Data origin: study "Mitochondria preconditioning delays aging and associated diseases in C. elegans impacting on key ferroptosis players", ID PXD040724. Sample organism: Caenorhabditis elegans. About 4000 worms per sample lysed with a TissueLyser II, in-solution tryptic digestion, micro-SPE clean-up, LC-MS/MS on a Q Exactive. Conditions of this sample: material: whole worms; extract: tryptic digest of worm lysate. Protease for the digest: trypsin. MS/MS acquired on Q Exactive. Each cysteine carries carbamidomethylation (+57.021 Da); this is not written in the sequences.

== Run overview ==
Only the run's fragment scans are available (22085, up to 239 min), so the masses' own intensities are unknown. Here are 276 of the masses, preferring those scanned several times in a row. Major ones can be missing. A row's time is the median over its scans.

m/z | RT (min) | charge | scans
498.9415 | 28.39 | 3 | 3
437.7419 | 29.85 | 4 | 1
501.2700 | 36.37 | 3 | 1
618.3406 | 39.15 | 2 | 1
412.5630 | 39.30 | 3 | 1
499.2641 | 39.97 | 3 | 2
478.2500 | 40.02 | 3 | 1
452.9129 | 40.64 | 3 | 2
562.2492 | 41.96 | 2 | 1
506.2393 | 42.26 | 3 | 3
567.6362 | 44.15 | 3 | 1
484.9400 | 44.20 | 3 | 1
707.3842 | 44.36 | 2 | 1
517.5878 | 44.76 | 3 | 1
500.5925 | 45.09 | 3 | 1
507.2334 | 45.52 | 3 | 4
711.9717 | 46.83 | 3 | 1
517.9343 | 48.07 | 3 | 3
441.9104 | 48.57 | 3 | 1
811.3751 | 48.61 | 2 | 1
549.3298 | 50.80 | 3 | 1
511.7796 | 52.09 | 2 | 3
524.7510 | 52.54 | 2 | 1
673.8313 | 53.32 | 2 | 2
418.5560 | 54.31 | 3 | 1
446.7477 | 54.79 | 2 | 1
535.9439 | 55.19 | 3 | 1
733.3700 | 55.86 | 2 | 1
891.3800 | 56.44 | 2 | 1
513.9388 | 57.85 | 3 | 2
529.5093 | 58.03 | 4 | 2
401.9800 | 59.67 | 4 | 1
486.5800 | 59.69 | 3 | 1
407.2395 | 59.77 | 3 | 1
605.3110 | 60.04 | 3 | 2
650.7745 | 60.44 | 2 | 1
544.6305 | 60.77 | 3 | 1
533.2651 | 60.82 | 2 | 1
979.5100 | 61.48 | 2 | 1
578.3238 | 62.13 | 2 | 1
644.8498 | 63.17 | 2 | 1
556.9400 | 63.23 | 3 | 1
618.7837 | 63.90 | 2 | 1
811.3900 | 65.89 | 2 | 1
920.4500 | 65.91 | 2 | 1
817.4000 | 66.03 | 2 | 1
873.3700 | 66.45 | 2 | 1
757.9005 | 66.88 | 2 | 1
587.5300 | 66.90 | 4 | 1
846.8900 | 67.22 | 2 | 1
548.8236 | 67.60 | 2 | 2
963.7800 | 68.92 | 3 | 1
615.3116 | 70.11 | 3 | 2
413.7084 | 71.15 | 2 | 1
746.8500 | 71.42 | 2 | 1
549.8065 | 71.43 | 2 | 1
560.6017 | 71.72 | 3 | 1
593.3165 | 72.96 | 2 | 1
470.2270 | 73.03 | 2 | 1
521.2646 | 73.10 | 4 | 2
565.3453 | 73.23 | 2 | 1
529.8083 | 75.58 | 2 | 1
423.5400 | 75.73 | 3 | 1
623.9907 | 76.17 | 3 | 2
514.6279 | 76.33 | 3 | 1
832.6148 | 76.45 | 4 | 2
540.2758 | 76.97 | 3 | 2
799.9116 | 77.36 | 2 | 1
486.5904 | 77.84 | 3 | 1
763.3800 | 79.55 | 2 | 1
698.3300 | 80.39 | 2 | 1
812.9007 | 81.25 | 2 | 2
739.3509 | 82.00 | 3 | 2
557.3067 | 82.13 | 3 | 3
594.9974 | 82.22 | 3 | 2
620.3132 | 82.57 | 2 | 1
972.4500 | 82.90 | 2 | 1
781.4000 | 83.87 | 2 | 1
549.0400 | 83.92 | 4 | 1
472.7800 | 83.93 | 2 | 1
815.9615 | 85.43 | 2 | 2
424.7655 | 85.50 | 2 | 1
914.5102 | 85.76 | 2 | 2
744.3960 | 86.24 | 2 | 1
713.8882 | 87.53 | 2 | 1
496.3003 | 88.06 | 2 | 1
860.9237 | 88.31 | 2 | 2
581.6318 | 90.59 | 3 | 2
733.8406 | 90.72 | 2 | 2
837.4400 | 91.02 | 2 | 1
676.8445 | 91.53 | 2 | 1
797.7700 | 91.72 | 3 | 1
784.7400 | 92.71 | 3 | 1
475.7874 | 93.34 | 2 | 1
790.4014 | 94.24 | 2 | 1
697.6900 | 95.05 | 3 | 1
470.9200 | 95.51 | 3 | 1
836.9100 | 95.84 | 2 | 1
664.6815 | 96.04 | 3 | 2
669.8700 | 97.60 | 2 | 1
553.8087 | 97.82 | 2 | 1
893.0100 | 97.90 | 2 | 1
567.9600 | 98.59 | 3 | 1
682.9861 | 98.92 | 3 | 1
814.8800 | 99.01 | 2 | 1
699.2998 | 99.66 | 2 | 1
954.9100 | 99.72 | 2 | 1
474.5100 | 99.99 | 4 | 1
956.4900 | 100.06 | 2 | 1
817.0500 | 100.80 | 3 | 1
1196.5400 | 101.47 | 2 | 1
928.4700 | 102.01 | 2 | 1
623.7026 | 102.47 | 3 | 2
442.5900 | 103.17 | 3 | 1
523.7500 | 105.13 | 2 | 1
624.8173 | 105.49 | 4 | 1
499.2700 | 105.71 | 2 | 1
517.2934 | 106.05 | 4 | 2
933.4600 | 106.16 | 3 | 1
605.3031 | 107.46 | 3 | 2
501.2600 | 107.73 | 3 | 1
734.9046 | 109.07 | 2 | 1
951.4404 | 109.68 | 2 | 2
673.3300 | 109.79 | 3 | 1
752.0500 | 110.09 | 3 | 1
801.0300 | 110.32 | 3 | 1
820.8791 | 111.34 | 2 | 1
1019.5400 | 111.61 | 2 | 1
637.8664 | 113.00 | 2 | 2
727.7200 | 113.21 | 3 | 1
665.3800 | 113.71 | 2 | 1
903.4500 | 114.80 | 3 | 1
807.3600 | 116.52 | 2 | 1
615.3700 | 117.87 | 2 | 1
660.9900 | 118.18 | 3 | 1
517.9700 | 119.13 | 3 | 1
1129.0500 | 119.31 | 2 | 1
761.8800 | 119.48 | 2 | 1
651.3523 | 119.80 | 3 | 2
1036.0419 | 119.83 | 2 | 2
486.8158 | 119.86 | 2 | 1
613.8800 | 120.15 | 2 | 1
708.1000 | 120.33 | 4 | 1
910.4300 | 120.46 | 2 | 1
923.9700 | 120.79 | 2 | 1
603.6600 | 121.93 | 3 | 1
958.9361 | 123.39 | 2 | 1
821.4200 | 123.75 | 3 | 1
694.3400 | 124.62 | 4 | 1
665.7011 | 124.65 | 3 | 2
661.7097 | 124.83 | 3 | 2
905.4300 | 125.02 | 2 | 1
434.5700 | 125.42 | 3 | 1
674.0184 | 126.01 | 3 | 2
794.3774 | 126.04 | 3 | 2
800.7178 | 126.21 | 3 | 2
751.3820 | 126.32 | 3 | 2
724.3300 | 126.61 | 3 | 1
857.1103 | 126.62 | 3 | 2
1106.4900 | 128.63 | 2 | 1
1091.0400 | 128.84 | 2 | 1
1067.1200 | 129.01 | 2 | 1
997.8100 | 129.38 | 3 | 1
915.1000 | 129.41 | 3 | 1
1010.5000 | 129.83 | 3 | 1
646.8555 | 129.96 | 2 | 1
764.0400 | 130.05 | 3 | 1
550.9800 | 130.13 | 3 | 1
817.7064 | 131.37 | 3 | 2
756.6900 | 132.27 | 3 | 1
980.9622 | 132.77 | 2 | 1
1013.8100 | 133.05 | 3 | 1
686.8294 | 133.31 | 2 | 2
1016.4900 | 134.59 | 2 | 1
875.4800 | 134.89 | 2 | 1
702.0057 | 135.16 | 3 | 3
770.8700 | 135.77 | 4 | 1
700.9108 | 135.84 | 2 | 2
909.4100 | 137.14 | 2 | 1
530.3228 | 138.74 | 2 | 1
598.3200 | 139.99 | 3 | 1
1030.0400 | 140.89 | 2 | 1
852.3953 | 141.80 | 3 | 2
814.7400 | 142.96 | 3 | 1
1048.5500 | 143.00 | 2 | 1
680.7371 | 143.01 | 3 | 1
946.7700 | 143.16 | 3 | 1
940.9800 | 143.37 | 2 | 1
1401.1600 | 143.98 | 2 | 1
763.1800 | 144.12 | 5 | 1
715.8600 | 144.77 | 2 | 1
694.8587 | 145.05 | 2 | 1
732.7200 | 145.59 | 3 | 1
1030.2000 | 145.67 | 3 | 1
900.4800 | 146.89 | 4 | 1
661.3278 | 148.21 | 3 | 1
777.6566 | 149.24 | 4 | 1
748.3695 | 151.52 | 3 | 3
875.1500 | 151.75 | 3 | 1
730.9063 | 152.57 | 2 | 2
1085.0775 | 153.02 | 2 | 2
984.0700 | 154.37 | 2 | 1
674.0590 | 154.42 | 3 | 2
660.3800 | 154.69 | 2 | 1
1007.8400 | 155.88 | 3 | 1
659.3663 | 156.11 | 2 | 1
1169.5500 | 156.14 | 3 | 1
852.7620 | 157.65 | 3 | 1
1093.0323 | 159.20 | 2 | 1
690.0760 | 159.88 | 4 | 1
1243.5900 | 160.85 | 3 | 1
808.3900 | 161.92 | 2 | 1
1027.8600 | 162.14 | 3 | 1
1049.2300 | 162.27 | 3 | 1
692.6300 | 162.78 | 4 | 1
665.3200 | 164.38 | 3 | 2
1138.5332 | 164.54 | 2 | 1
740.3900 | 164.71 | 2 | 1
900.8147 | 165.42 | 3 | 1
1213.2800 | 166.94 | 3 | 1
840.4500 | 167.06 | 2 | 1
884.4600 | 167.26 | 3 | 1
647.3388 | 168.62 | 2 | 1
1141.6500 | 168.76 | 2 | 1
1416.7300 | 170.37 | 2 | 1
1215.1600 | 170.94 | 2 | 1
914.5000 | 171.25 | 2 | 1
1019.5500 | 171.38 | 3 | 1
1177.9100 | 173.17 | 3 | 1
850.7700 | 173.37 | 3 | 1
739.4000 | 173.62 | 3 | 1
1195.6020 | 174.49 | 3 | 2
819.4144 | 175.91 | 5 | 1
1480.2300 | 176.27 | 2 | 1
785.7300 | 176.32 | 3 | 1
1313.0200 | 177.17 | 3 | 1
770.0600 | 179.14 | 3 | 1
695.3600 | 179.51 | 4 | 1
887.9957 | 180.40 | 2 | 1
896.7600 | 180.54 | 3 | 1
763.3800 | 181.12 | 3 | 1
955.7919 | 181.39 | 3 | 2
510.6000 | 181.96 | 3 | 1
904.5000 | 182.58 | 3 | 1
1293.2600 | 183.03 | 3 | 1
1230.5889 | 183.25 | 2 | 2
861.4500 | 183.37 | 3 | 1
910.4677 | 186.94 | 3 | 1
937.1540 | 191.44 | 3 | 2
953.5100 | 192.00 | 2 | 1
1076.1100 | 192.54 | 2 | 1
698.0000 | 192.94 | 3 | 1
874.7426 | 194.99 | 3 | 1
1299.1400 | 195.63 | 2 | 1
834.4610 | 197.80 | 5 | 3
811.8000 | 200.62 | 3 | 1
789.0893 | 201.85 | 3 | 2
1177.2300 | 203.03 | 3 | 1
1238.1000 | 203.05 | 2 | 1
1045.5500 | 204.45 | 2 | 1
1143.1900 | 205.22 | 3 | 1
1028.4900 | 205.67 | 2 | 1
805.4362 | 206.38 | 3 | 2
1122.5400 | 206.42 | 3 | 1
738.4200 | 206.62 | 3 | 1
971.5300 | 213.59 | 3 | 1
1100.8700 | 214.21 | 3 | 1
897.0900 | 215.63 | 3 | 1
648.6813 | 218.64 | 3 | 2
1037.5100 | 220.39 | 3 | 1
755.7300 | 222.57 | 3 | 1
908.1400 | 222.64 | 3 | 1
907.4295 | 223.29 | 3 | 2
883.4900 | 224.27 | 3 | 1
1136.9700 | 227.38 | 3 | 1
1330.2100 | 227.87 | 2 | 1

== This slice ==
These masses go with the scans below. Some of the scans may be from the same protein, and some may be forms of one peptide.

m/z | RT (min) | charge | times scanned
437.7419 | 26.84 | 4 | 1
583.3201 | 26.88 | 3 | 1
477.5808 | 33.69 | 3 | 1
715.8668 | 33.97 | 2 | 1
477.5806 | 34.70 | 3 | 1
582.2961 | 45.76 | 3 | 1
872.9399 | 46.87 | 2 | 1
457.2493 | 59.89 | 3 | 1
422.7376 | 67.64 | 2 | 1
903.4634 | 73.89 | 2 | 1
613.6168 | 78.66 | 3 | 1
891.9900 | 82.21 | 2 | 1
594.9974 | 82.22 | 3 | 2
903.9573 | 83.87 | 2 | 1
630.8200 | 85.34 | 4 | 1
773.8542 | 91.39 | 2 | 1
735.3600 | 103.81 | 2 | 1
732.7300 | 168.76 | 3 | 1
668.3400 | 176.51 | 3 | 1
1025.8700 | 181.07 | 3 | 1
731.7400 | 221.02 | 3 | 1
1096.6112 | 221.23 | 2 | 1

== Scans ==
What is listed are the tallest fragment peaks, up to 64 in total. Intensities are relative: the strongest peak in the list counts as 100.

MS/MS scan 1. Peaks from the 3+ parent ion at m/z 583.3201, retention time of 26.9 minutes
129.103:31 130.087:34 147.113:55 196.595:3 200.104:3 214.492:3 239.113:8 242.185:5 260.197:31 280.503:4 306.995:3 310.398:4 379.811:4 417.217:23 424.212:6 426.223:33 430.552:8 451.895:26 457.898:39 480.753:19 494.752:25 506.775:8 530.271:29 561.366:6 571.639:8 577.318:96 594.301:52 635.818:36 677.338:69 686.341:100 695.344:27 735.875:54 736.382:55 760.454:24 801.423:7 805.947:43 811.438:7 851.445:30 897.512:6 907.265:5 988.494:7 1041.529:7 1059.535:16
Ranked matches:
#1 HTLRVEDHAQTTVIK (99%)
Assignments: 147.113: y1, 260.197: y2, 561.366: y5, 760.454: y7, 897.512: y8, 506.775: y9^2, 805.947: y14^2, 239.113: b2, 851.445: b7, 426.223: b7^2, 988.494: b8, 494.752: b8^2, 1059.535: b9, 530.271: b9^2, 594.301: b10^2, 695.344: b12^2, 801.423: b14^2, 129.103: y1-18, 130.087: y1-17, 242.185: y2-18, 417.217: b7-18^2, 1041.529: b9-18, 635.818: b11-18^2, 686.341: b12-18^2, 735.875: b13-18^2, 577.318: precursor-18^3, 200.104: internal AQ, 736.382: b13-18^2+i

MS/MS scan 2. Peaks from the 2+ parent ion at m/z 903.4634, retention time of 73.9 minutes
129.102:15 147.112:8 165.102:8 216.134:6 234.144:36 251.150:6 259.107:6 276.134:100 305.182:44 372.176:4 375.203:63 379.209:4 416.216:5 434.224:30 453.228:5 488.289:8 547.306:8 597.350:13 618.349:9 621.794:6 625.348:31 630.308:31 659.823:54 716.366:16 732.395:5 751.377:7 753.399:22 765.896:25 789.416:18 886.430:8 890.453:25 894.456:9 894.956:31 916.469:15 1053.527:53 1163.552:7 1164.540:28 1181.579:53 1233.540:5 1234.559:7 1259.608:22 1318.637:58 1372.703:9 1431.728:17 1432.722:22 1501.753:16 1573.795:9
Ranked matches:
#1 FQVLHQYTGNALEASK (99%)
Assignments: 147.112: y1, 234.144: y2, 305.182: y3, 434.224: y4, 547.306: y5, 618.349: y6, 732.395: y7, 789.416: y8, 890.453: y9, 1053.527: y10, 1181.579: y11, 1318.637: y12, 659.823: y12^2, 1431.728: y13, 716.366: y13^2, 765.896: y14^2, 276.134: b2, 375.203: b3, 488.289: b4, 625.348: b5, 753.399: b6, 916.469: b7, 1259.608: b11, 630.308: b11^2, 1372.703: b12, 1501.753: b13, 751.377: b13^2, 129.102: y1-18, 216.134: y2-18, 416.216: y4-18, 1163.552: y11-18, 1164.540: y11-17, 259.107: b2-17, 621.794: b11-17^2, 597.350: a5, 894.456: precursor-18^2, 894.956: precursor-17^2, 251.150: internal LH, 379.209: internal LHQ, 1432.722: y13+i

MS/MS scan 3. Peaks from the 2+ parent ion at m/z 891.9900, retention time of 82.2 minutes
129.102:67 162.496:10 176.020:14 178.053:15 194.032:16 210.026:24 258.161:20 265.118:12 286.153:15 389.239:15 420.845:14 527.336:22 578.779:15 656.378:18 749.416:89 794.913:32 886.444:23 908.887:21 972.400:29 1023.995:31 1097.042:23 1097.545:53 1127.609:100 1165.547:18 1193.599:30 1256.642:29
Ranked matches:
#1 WVKLEPNQSAQILEK (90%)
Assignments: 389.239: y3, 1127.609: y10, 1256.642: y11, 749.416: y13^2, 286.153: b2, 527.336: b4, 656.378: b5, 129.102: y1-18, 258.161: a2

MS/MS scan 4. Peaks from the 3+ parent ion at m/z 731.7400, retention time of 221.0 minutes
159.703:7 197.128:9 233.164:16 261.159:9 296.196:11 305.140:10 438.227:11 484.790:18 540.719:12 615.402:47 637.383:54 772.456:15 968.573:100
Ranked matches:
#1 IFMAVPSFAFIPVVVNALEK selected as M+1 (60%)
Assignments: 772.456: y7, 968.573: y9, 484.790: y9^2, 261.159: b2, 233.164: a2, 197.128: internal VP, 296.196: internal PVV

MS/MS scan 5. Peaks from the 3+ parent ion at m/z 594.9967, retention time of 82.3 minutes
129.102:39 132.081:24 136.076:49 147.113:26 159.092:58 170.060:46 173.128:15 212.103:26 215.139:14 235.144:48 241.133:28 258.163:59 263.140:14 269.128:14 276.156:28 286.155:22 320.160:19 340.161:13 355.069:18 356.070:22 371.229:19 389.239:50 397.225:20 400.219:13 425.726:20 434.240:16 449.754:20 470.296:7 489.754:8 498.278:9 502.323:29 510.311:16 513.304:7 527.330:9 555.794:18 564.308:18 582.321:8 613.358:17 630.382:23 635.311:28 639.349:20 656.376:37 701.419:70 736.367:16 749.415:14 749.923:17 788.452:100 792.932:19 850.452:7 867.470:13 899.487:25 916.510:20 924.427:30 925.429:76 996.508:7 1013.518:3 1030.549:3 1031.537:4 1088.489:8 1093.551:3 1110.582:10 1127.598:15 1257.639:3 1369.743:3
The same neutral mass as scan 3, at another charge and at about the same time. Shared peaks include that scan's b2, b4, b5, y3, y10 and y13^2.
Ranked matches:
#1 WVKLEPNQSAQILEK (99%)
Assignments: 147.113: y1, 276.156: y2, 389.239: y3, 502.323: y4, 630.382: y5, 701.419: y6, 788.452: y7, 916.510: y8, 1030.549: y9, 1127.598: y10, 564.308: y10^2, 1369.743: y12, 749.415: y13^2, 286.155: b2, 527.330: b4, 656.376: b5, 867.470: b7, 434.240: b7^2, 129.102: y1-18, 371.229: y3-18, 613.358: y5-17, 899.487: y8-17, 449.754: y8-18^2, 1013.518: y9-17, 1110.582: y10-17, 555.794: y10-17^2, 397.225: b3-17, 510.311: b4-17, 639.349: b5-17, 850.452: b7-17, 425.726: b7-17^2, 489.754: b8-17^2, 258.163: a2, 212.103: internal PN, 340.161: internal PNQ, 400.219: internal SAQI, 470.296: internal VKLE, 159.092: immonium W, 749.923: y13^2+i

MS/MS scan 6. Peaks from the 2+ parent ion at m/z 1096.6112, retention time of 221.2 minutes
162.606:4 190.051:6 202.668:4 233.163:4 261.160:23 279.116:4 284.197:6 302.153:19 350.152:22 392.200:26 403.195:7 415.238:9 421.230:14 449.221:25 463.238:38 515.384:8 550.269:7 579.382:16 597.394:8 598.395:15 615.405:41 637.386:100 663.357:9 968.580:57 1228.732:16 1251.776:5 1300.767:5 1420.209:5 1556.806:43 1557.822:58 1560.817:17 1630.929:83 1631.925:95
Ranked matches:
#1 IFMAVPSFAFIPVVVNALEK (90%)
Assignments: 968.580: y9, 1228.732: y11, 1630.929: y15, 261.160: b2, 392.200: b3, 463.238: b4, 233.163: a2, 302.153: internal MAV, 350.152: internal FMA, 403.195: internal PSFA, 449.221: internal FMAV, 550.269: internal PSFAF, 1631.925: y15+i

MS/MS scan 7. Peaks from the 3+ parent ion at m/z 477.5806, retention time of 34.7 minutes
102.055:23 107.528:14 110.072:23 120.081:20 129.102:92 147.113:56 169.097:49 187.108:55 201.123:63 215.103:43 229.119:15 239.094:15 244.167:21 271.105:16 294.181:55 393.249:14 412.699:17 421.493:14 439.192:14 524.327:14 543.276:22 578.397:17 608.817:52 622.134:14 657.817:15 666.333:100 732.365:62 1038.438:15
Ranked matches:
#1 VDIENKSDHVFK (99%)
Assignments: 147.113: y1, 294.181: y2, 393.249: y3, 732.365: y6, 608.817: y10^2, 666.333: y11^2, 215.103: b2, 129.102: y1-18, 543.276: y9-18^2, 657.817: y11-17^2, 187.108: a2, 201.123: internal DI-28, 229.119: internal DI, 439.192: internal SDHV, 102.055: immonium E, 110.072: immonium H, 120.081: immonium F

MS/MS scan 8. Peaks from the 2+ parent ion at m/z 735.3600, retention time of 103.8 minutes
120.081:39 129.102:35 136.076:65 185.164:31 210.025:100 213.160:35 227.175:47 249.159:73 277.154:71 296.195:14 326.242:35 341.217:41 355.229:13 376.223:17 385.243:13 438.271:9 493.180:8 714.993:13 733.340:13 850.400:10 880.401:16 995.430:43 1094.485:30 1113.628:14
Ranked matches:
#1 IYVVDFGNNCIR (90%)
Assignments: 733.340: y6, 880.401: y7, 995.430: y8, 1094.485: y9, 277.154: b2, 376.223: b3, 249.159: a2, 120.081: immonium F, 136.076: immonium Y

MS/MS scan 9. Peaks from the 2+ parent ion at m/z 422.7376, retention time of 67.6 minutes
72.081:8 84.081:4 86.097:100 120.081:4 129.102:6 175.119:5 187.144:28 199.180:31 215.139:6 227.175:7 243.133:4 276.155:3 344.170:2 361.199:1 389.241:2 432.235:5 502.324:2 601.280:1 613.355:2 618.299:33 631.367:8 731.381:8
Ranked matches:
#1 ILGEAWR (99%)
Assignments: 175.119: y1, 361.199: y2, 432.235: y3, 618.299: y5, 731.381: y6, 227.175: b2, 344.170: y2-17, 199.180: a2, 86.097: immonium L/I

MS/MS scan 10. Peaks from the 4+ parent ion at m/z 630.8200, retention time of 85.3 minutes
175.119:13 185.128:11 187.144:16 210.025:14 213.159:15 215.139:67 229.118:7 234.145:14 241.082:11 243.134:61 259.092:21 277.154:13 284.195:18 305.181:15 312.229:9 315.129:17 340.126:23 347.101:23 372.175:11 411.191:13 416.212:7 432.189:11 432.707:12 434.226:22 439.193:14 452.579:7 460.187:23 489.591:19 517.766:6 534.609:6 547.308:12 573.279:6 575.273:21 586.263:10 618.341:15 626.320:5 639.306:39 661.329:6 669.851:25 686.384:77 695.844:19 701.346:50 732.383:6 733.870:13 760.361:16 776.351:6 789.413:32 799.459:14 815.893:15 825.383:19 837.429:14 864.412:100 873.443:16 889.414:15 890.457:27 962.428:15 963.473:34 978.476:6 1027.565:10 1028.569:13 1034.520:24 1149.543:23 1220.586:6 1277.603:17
Ranked matches:
#1 SDHVFKFQVLHQYTGNALEASK selected as M+1 (85%)
#2 SDHVFKFQVLHQ(+0.98)YTGNALEASK (10%)
A deamidated peptide is hard to tell from a heavier isotope of the unmodified one.
Assignments for the first candidate: 234.145: y2, 305.181: y3, 434.226: y4, 547.308: y5, 618.341: y6, 732.383: y7, 789.413: y8, 890.457: y9, 340.126: b3, 439.193: b4, 586.263: b5, 669.851: b11^2, 733.870: b12^2, 489.591: b12^3, 416.212: y4-18, 873.443: y9-17, 661.329: b11-17^2, 978.476: b17-17^2, 1034.520: b18-18^2, 626.320: precursor-17^4

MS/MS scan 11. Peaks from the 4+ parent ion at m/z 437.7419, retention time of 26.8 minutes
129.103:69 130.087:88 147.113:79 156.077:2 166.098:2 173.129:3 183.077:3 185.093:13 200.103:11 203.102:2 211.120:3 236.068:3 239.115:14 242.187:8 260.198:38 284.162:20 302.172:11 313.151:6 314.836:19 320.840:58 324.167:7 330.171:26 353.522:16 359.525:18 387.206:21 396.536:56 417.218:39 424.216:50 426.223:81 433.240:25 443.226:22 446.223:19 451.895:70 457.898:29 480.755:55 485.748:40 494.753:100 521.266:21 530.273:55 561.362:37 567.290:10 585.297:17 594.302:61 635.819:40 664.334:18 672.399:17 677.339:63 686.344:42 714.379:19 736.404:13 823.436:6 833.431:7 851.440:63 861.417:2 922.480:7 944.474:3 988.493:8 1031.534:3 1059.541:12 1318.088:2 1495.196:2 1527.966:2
Same neutral mass as scan 1, in a different charge state and at about the same time. The peaks in common include scan 1's b8, b8^2, b9, b9^2, b10^2, y1, y2 and y5.
Ranked matches:
#1 HTLRVEDHAQTTVIK (99%)
Assignments: 147.113: y1, 260.198: y2, 561.362: y5, 239.115: b2, 851.440: b7, 426.223: b7^2, 988.493: b8, 494.753: b8^2, 330.171: b8^3, 1059.541: b9, 530.273: b9^2, 594.302: b10^2, 396.536: b10^3, 129.103: y1-18, 130.087: y1-17, 242.187: y2-18, 672.399: y6-17, 833.431: b7-18, 417.218: b7-18^2, 485.748: b8-18^2, 521.266: b9-18^2, 585.297: b10-18^2, 635.819: b11-18^2, 686.344: b12-18^2, 211.120: a2, 433.240: precursor-18^4, 185.093: internal TT-18, 200.103: internal AQ, 203.102: internal TT, 284.162: internal TTV-18, 302.172: internal TTV

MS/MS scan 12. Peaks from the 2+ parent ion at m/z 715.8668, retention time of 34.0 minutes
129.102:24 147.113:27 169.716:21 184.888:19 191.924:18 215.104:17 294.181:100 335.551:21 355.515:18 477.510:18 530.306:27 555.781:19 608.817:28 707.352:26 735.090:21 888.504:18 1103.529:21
Same neutral mass as scan 7, in a different charge state. Shared peaks include that scan's b2, y1, y2 and y10^2.
Ranked matches:
#1 VDIENKSDHVFK (90%)
Assignments: 147.113: y1, 294.181: y2, 530.306: y4, 1103.529: y9, 608.817: y10^2, 215.104: b2, 129.102: y1-18, 707.352: precursor-17^2

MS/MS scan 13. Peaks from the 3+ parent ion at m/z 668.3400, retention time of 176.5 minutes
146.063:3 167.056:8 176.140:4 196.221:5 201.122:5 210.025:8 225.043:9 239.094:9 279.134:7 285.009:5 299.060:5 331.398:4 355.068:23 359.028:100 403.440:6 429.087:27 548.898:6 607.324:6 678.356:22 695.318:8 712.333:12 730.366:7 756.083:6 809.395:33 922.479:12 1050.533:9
Ranked matches:
#1 QHAFVELQQLMATLMSR (90%)
Assignments: 607.324: y5, 678.356: y6, 809.395: y7, 922.479: y8, 1050.533: y9, 712.333: b6, 695.318: b6-17

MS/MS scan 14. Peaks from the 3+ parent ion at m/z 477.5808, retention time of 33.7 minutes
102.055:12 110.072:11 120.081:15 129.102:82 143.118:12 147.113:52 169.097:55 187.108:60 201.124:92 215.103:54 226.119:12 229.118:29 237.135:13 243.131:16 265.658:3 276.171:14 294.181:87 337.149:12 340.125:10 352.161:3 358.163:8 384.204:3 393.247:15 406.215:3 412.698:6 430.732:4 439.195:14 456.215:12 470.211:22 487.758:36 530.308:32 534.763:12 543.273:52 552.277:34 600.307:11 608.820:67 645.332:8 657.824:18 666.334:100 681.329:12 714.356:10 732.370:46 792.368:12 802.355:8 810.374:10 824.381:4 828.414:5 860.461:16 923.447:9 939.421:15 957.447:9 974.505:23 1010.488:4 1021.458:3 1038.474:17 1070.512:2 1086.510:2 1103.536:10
Same precursor as scan 7. Shared peaks include that scan's b2, y1, y2, y3, y6, y10^2 and y11^2.
Ranked matches:
#1 VDIENKSDHVFK (99%)
Assignments: 147.113: y1, 294.181: y2, 393.247: y3, 530.308: y4, 265.658: y4^2, 645.332: y5, 732.370: y6, 860.461: y7, 430.732: y7^2, 974.505: y8, 487.758: y8^2, 1103.536: y9, 552.277: y9^2, 608.820: y10^2, 406.215: y10^3, 666.334: y11^2, 215.103: b2, 1038.474: b9, 129.102: y1-18, 276.171: y2-18, 714.356: y6-18, 1086.510: y9-17, 543.273: y9-18^2, 600.307: y10-17^2, 657.824: y11-17^2, 1021.458: b9-17, 187.108: a2, 1010.488: a9, 201.124: internal DI-28, 229.118: internal DI, 237.135: internal HV, 243.131: internal IE, 340.125: internal SDH, 352.161: internal DHV, 358.163: internal DIE, 384.204: internal HVF, 439.195: internal SDHV, 102.055: immonium E, 110.072: immonium H, 120.081: immonium F

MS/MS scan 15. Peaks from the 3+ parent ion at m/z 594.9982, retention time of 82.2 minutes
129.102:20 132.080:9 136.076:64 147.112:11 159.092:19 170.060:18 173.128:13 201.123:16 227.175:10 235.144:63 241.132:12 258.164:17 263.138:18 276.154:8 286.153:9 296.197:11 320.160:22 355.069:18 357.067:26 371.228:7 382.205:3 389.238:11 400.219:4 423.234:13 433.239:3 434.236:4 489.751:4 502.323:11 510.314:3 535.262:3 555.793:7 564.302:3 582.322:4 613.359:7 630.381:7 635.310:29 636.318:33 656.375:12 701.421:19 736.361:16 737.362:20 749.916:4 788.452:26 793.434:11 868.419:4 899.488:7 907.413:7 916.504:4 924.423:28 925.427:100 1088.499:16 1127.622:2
The same precursor as scan 5 and at about the same time. Shared peaks include scan 5's y3, y4, y5, y6, y7, y8, y10 and y10^2.
Ranked matches:
#1 WVKLEPNQSAQILEK (99%)
Assignments: 147.112: y1, 276.154: y2, 389.238: y3, 502.323: y4, 630.381: y5, 701.421: y6, 788.452: y7, 916.504: y8, 1127.622: y10, 564.302: y10^2, 286.153: b2, 656.375: b5, 434.236: b7^2, 129.102: y1-18, 371.228: y3-18, 613.359: y5-17, 899.488: y8-17, 555.793: y10-17^2, 510.314: b4-17, 489.751: b8-17^2, 258.164: a2, 400.219: internal SAQI, 159.092: immonium W

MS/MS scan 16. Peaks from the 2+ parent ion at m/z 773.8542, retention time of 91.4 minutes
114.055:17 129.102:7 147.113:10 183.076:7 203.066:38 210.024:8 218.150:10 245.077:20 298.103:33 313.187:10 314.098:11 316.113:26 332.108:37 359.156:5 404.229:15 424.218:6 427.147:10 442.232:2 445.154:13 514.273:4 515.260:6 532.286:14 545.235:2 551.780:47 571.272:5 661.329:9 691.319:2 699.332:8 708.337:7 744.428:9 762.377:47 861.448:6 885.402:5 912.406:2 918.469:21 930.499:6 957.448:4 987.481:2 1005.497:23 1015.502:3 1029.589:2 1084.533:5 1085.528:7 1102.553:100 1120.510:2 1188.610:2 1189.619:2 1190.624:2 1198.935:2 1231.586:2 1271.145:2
Ranked matches:
#1 (+42.01)-ASDEPSGVTEQWAK (99%)
Assignments: 147.113: y1, 218.150: y2, 404.229: y3, 532.286: y4, 661.329: y5, 762.377: y6, 861.448: y7, 918.469: y8, 1005.497: y9, 1102.553: y10, 551.780: y10^2, 1231.586: y11, 114.055: b1, 316.113: b3, 445.154: b4, 129.102: y1-18, 514.273: y4-18, 515.260: y4-17, 987.481: y9-18, 1084.533: y10-18, 1085.528: y10-17, 183.076: b2-18, 298.103: b3-18, 427.147: b4-18, 203.066: internal SD, 245.077: internal DE, 314.098: internal SDE-18, 332.108: internal SDE, 359.156: internal TEQ, 442.232: internal PSGVT, 545.235: internal TEQW, 571.272: internal PSGVTE

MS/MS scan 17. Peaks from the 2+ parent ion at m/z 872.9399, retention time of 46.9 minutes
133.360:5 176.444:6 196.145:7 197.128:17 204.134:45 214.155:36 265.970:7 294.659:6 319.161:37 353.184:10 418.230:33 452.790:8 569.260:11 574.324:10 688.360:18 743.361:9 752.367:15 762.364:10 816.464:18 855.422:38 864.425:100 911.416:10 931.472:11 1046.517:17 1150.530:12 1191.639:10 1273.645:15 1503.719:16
Ranked matches:
#1 QIETNLDDKNGVVDGK (99%)
Assignments: 204.134: y2, 319.161: y3, 418.230: y4, 574.324: y6, 688.360: y7, 816.464: y8, 931.472: y9, 1046.517: y10, 1273.645: y12, 1503.719: y14, 752.367: y14^2, 743.361: y14-18^2, 353.184: b3-18, 569.260: b5-17, 911.416: b8-18, 762.364: b14-18^2, 214.155: a2, 864.425: precursor-17^2

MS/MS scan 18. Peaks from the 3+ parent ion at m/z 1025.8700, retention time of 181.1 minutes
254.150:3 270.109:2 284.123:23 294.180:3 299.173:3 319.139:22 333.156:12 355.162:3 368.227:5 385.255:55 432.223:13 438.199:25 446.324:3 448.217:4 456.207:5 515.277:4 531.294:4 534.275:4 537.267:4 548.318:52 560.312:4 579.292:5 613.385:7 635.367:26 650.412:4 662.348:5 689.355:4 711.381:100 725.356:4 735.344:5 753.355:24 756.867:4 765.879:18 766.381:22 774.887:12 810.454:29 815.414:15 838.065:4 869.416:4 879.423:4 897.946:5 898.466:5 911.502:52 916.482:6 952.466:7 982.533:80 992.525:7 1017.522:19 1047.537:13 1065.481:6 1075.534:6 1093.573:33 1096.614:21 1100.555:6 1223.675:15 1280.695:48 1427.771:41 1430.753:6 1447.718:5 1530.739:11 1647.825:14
Ranked matches:
#1 GNFLFGDKITPADATVFGQLATVYYPIR selected as M+1 (99%)
Assignments: 385.255: y3, 548.318: y4, 711.381: y5, 810.454: y6, 911.502: y7, 982.533: y8, 1223.675: y10, 1280.695: y11, 1427.771: y12, 319.139: b3, 432.223: b4, 579.292: b5, 992.525: b9, 1093.573: b10, 1447.718: b14, 774.887: b15^2, 1647.825: b16, 897.946: b17^2, 368.227: y3-17, 531.294: y4-17, 898.466: y16-18^2, 765.879: b15-18^2, 766.381: b15-17^2, 815.414: b16-18^2, 284.123: internal PAD, 299.173: internal GQL, 333.156: internal FGQ, 355.162: internal PADA, 448.217: internal FGDK, 456.207: internal PADAT, 537.267: internal YYPI

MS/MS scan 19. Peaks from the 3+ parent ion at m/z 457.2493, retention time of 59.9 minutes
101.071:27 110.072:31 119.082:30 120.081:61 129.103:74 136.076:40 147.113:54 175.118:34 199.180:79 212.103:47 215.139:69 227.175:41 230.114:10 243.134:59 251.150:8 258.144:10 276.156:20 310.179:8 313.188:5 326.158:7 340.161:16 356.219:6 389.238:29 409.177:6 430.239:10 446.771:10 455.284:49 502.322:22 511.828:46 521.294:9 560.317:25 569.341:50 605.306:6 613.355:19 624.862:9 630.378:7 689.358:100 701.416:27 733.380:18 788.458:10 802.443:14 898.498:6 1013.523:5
Relative to scan 5, the neutral mass is about 413.24 Da lighter. Shared peaks include scan 5's y1, y2, y3, y4, y5, y6 and y7. Moved by the same mass: that scan's b5 to 243.134 (b2 here).
Ranked matches:
#1 LEPNQSAQILEK (99%)
Assignments: 147.113: y1, 276.156: y2, 389.238: y3, 502.322: y4, 630.378: y5, 701.416: y6, 788.458: y7, 243.134: b2, 129.103: y1-18, 258.144: y2-18, 613.355: y5-17, 898.498: y8-18, 1013.523: y9-17, 215.139: a2, 313.188: internal AQI, 340.161: internal PNQ, 356.219: internal ILE, 101.071: immonium Q

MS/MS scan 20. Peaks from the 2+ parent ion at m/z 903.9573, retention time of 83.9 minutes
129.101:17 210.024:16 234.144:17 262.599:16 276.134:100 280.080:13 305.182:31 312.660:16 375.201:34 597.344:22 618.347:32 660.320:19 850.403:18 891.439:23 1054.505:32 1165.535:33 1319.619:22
Compared with scan 2, the neutral mass is about 0.99 Da heavier. Recurring here: scan 2's b2, b3, y2, y3 and y6. Moved by the same mass, divided by the ion's charge: scan 2's y9 to 891.439, y10 to 1054.505, y12 to 1319.619, y12^2 to 660.320.
Ranked matches:
#1 FQVLHQYTGN(+0.98)ALEASK (98%)
Assignments: 234.144: y2, 305.182: y3, 618.347: y6, 891.439: y9, 1054.505: y10, 1319.619: y12, 660.320: y12^2, 276.134: b2, 375.201: b3, 129.101: y1-18, 1165.535: y11-17

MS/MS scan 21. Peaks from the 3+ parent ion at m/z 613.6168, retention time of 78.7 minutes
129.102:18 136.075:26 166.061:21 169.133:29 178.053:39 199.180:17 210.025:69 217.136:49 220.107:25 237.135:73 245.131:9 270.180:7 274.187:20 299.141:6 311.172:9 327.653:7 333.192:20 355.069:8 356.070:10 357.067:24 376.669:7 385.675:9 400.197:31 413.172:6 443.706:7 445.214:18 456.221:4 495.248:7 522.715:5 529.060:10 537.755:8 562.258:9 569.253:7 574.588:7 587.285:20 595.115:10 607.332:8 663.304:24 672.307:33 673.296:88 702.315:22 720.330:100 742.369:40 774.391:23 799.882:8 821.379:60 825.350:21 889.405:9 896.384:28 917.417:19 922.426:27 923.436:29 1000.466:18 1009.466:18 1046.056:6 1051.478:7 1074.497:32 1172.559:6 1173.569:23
Ranked matches:
#1 VHYN(+0.98)TGPFTTGTDNWK (90%)
Assignments: 333.192: y2, 562.258: y4, 663.304: y5, 720.330: y6, 821.379: y7, 922.426: y8, 237.135: b2, 400.197: b3, 673.296: b6, 385.675: b7^2, 917.417: b8, 129.102: y1-18, 702.315: y6-18, 1051.478: y9-18, 376.669: b7-18^2, 136.075: immonium Y, 923.436: y8+i

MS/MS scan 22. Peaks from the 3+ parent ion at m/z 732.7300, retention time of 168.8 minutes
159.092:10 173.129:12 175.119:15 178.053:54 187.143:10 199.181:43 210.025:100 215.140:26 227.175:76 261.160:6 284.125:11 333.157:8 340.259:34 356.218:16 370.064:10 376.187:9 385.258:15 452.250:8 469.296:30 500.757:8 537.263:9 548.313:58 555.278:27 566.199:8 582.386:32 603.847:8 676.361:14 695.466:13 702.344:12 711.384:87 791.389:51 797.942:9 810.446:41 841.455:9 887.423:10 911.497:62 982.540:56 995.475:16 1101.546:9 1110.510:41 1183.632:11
Ranked matches:
#1 ITPADATVFGQLATVYYPIR (90%)
Assignments: 175.119: y1, 385.258: y3, 548.313: y4, 711.384: y5, 810.446: y6, 911.497: y7, 982.540: y8, 215.140: b2, 1101.546: b11, 841.455: y15-17^2, 187.143: a2, 284.125: internal PAD, 333.157: internal FGQ, 555.278: internal PADATV

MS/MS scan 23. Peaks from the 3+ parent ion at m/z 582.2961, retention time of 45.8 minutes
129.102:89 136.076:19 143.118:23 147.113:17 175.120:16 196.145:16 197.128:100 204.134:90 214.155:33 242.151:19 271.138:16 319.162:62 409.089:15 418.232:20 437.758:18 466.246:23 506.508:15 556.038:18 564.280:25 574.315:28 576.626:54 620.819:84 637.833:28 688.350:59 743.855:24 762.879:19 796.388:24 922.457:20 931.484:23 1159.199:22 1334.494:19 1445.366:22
Same neutral mass as scan 17, in a different charge state. Recurring here: scan 17's y2, y3, y4, y6 and y9.
Ranked matches:
#1 QIETNLDDKNGVVDGK (99%)
Assignments: 147.113: y1, 204.134: y2, 319.162: y3, 418.232: y4, 574.315: y6, 931.484: y9, 466.246: y9^2, 242.151: b2, 129.102: y1-18, 743.855: y14-17^2, 796.388: b7-18, 214.155: a2, 576.626: precursor-17^3, 271.138: internal NGV

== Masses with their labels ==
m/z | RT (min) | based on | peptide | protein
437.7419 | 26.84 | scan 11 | HTLRVEDHAQTTVIK | pud-2.1
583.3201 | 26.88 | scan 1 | HTLRVEDHAQTTVIK | pud-2.1
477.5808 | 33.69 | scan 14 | VDIENKSDHVFK | pud-2.1
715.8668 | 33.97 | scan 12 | VDIENKSDHVFK | pud-2.1
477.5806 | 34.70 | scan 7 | VDIENKSDHVFK | pud-2.1
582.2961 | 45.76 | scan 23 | QIETNLDDKNGVVDGK | pud-2.1
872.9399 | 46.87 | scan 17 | QIETNLDDKNGVVDGK | pud-2.1
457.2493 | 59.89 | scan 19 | LEPNQSAQILEK | pud-2.1
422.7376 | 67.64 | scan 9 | ILGEAWR | pud-2.1
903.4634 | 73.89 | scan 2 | FQVLHQYTGNALEASK | pud-2.1
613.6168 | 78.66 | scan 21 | VHYN(+0.98)TGPFTTGTDNWK | pud-2.1
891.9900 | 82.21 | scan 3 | WVKLEPNQSAQILEK | pud-2.1
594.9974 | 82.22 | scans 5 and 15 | WVKLEPNQSAQILEK | pud-2.1
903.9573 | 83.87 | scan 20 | FQVLHQYTGN(+0.98)ALEASK | pud-2.1
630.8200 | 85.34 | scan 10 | SDHVFKFQVLHQYTGNALEASK selected as M+1 | pud-2.1
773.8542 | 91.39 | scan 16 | (+42.01)-ASDEPSGVTEQWAK | pud-2.1
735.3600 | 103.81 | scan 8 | IYVVDFGNNCIR | lin-41
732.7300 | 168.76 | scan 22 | ITPADATVFGQLATVYYPIR | cdr-4
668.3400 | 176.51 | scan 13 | QHAFVELQQLMATLMSR | lin-41
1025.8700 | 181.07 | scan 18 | GNFLFGDKITPADATVFGQLATVYYPIR selected as M+1 | cdr-4
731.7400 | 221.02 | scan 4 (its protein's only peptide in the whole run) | IFMAVPSFAFIPVVVNALEK selected as M+1 (uncertain) | sfxn-1.5, if the peptide is right (rests on one peptide)
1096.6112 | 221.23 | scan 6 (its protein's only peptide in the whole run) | IFMAVPSFAFIPVVVNALEK | sfxn-1.5 (rests on one peptide)

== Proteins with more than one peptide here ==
- Scans 1, 2, 3, 5, 7, 9, 10, 11, 12, 14, 15, 16, 17, 19, 20, 21 and 23: 10 peptides of Up-regulated in Daf-2 domain-containing protein (pud-2.1, G5EBF3). These scans cover residues 2-74, 80-95, 98-104 and 116-130 of its 154 residues.
- Scans 8 and 13: 2 peptides of Protein lin-41 (lin-41, Q9U489). These scans cover residues 406-422 and 1134-1145 of its 1147 residues.
- Scans 18 and 22: 2 peptides of CaDmium Responsive (cdr-4, G5EDZ7). These scans cover residues 218-245 of its 277 residues.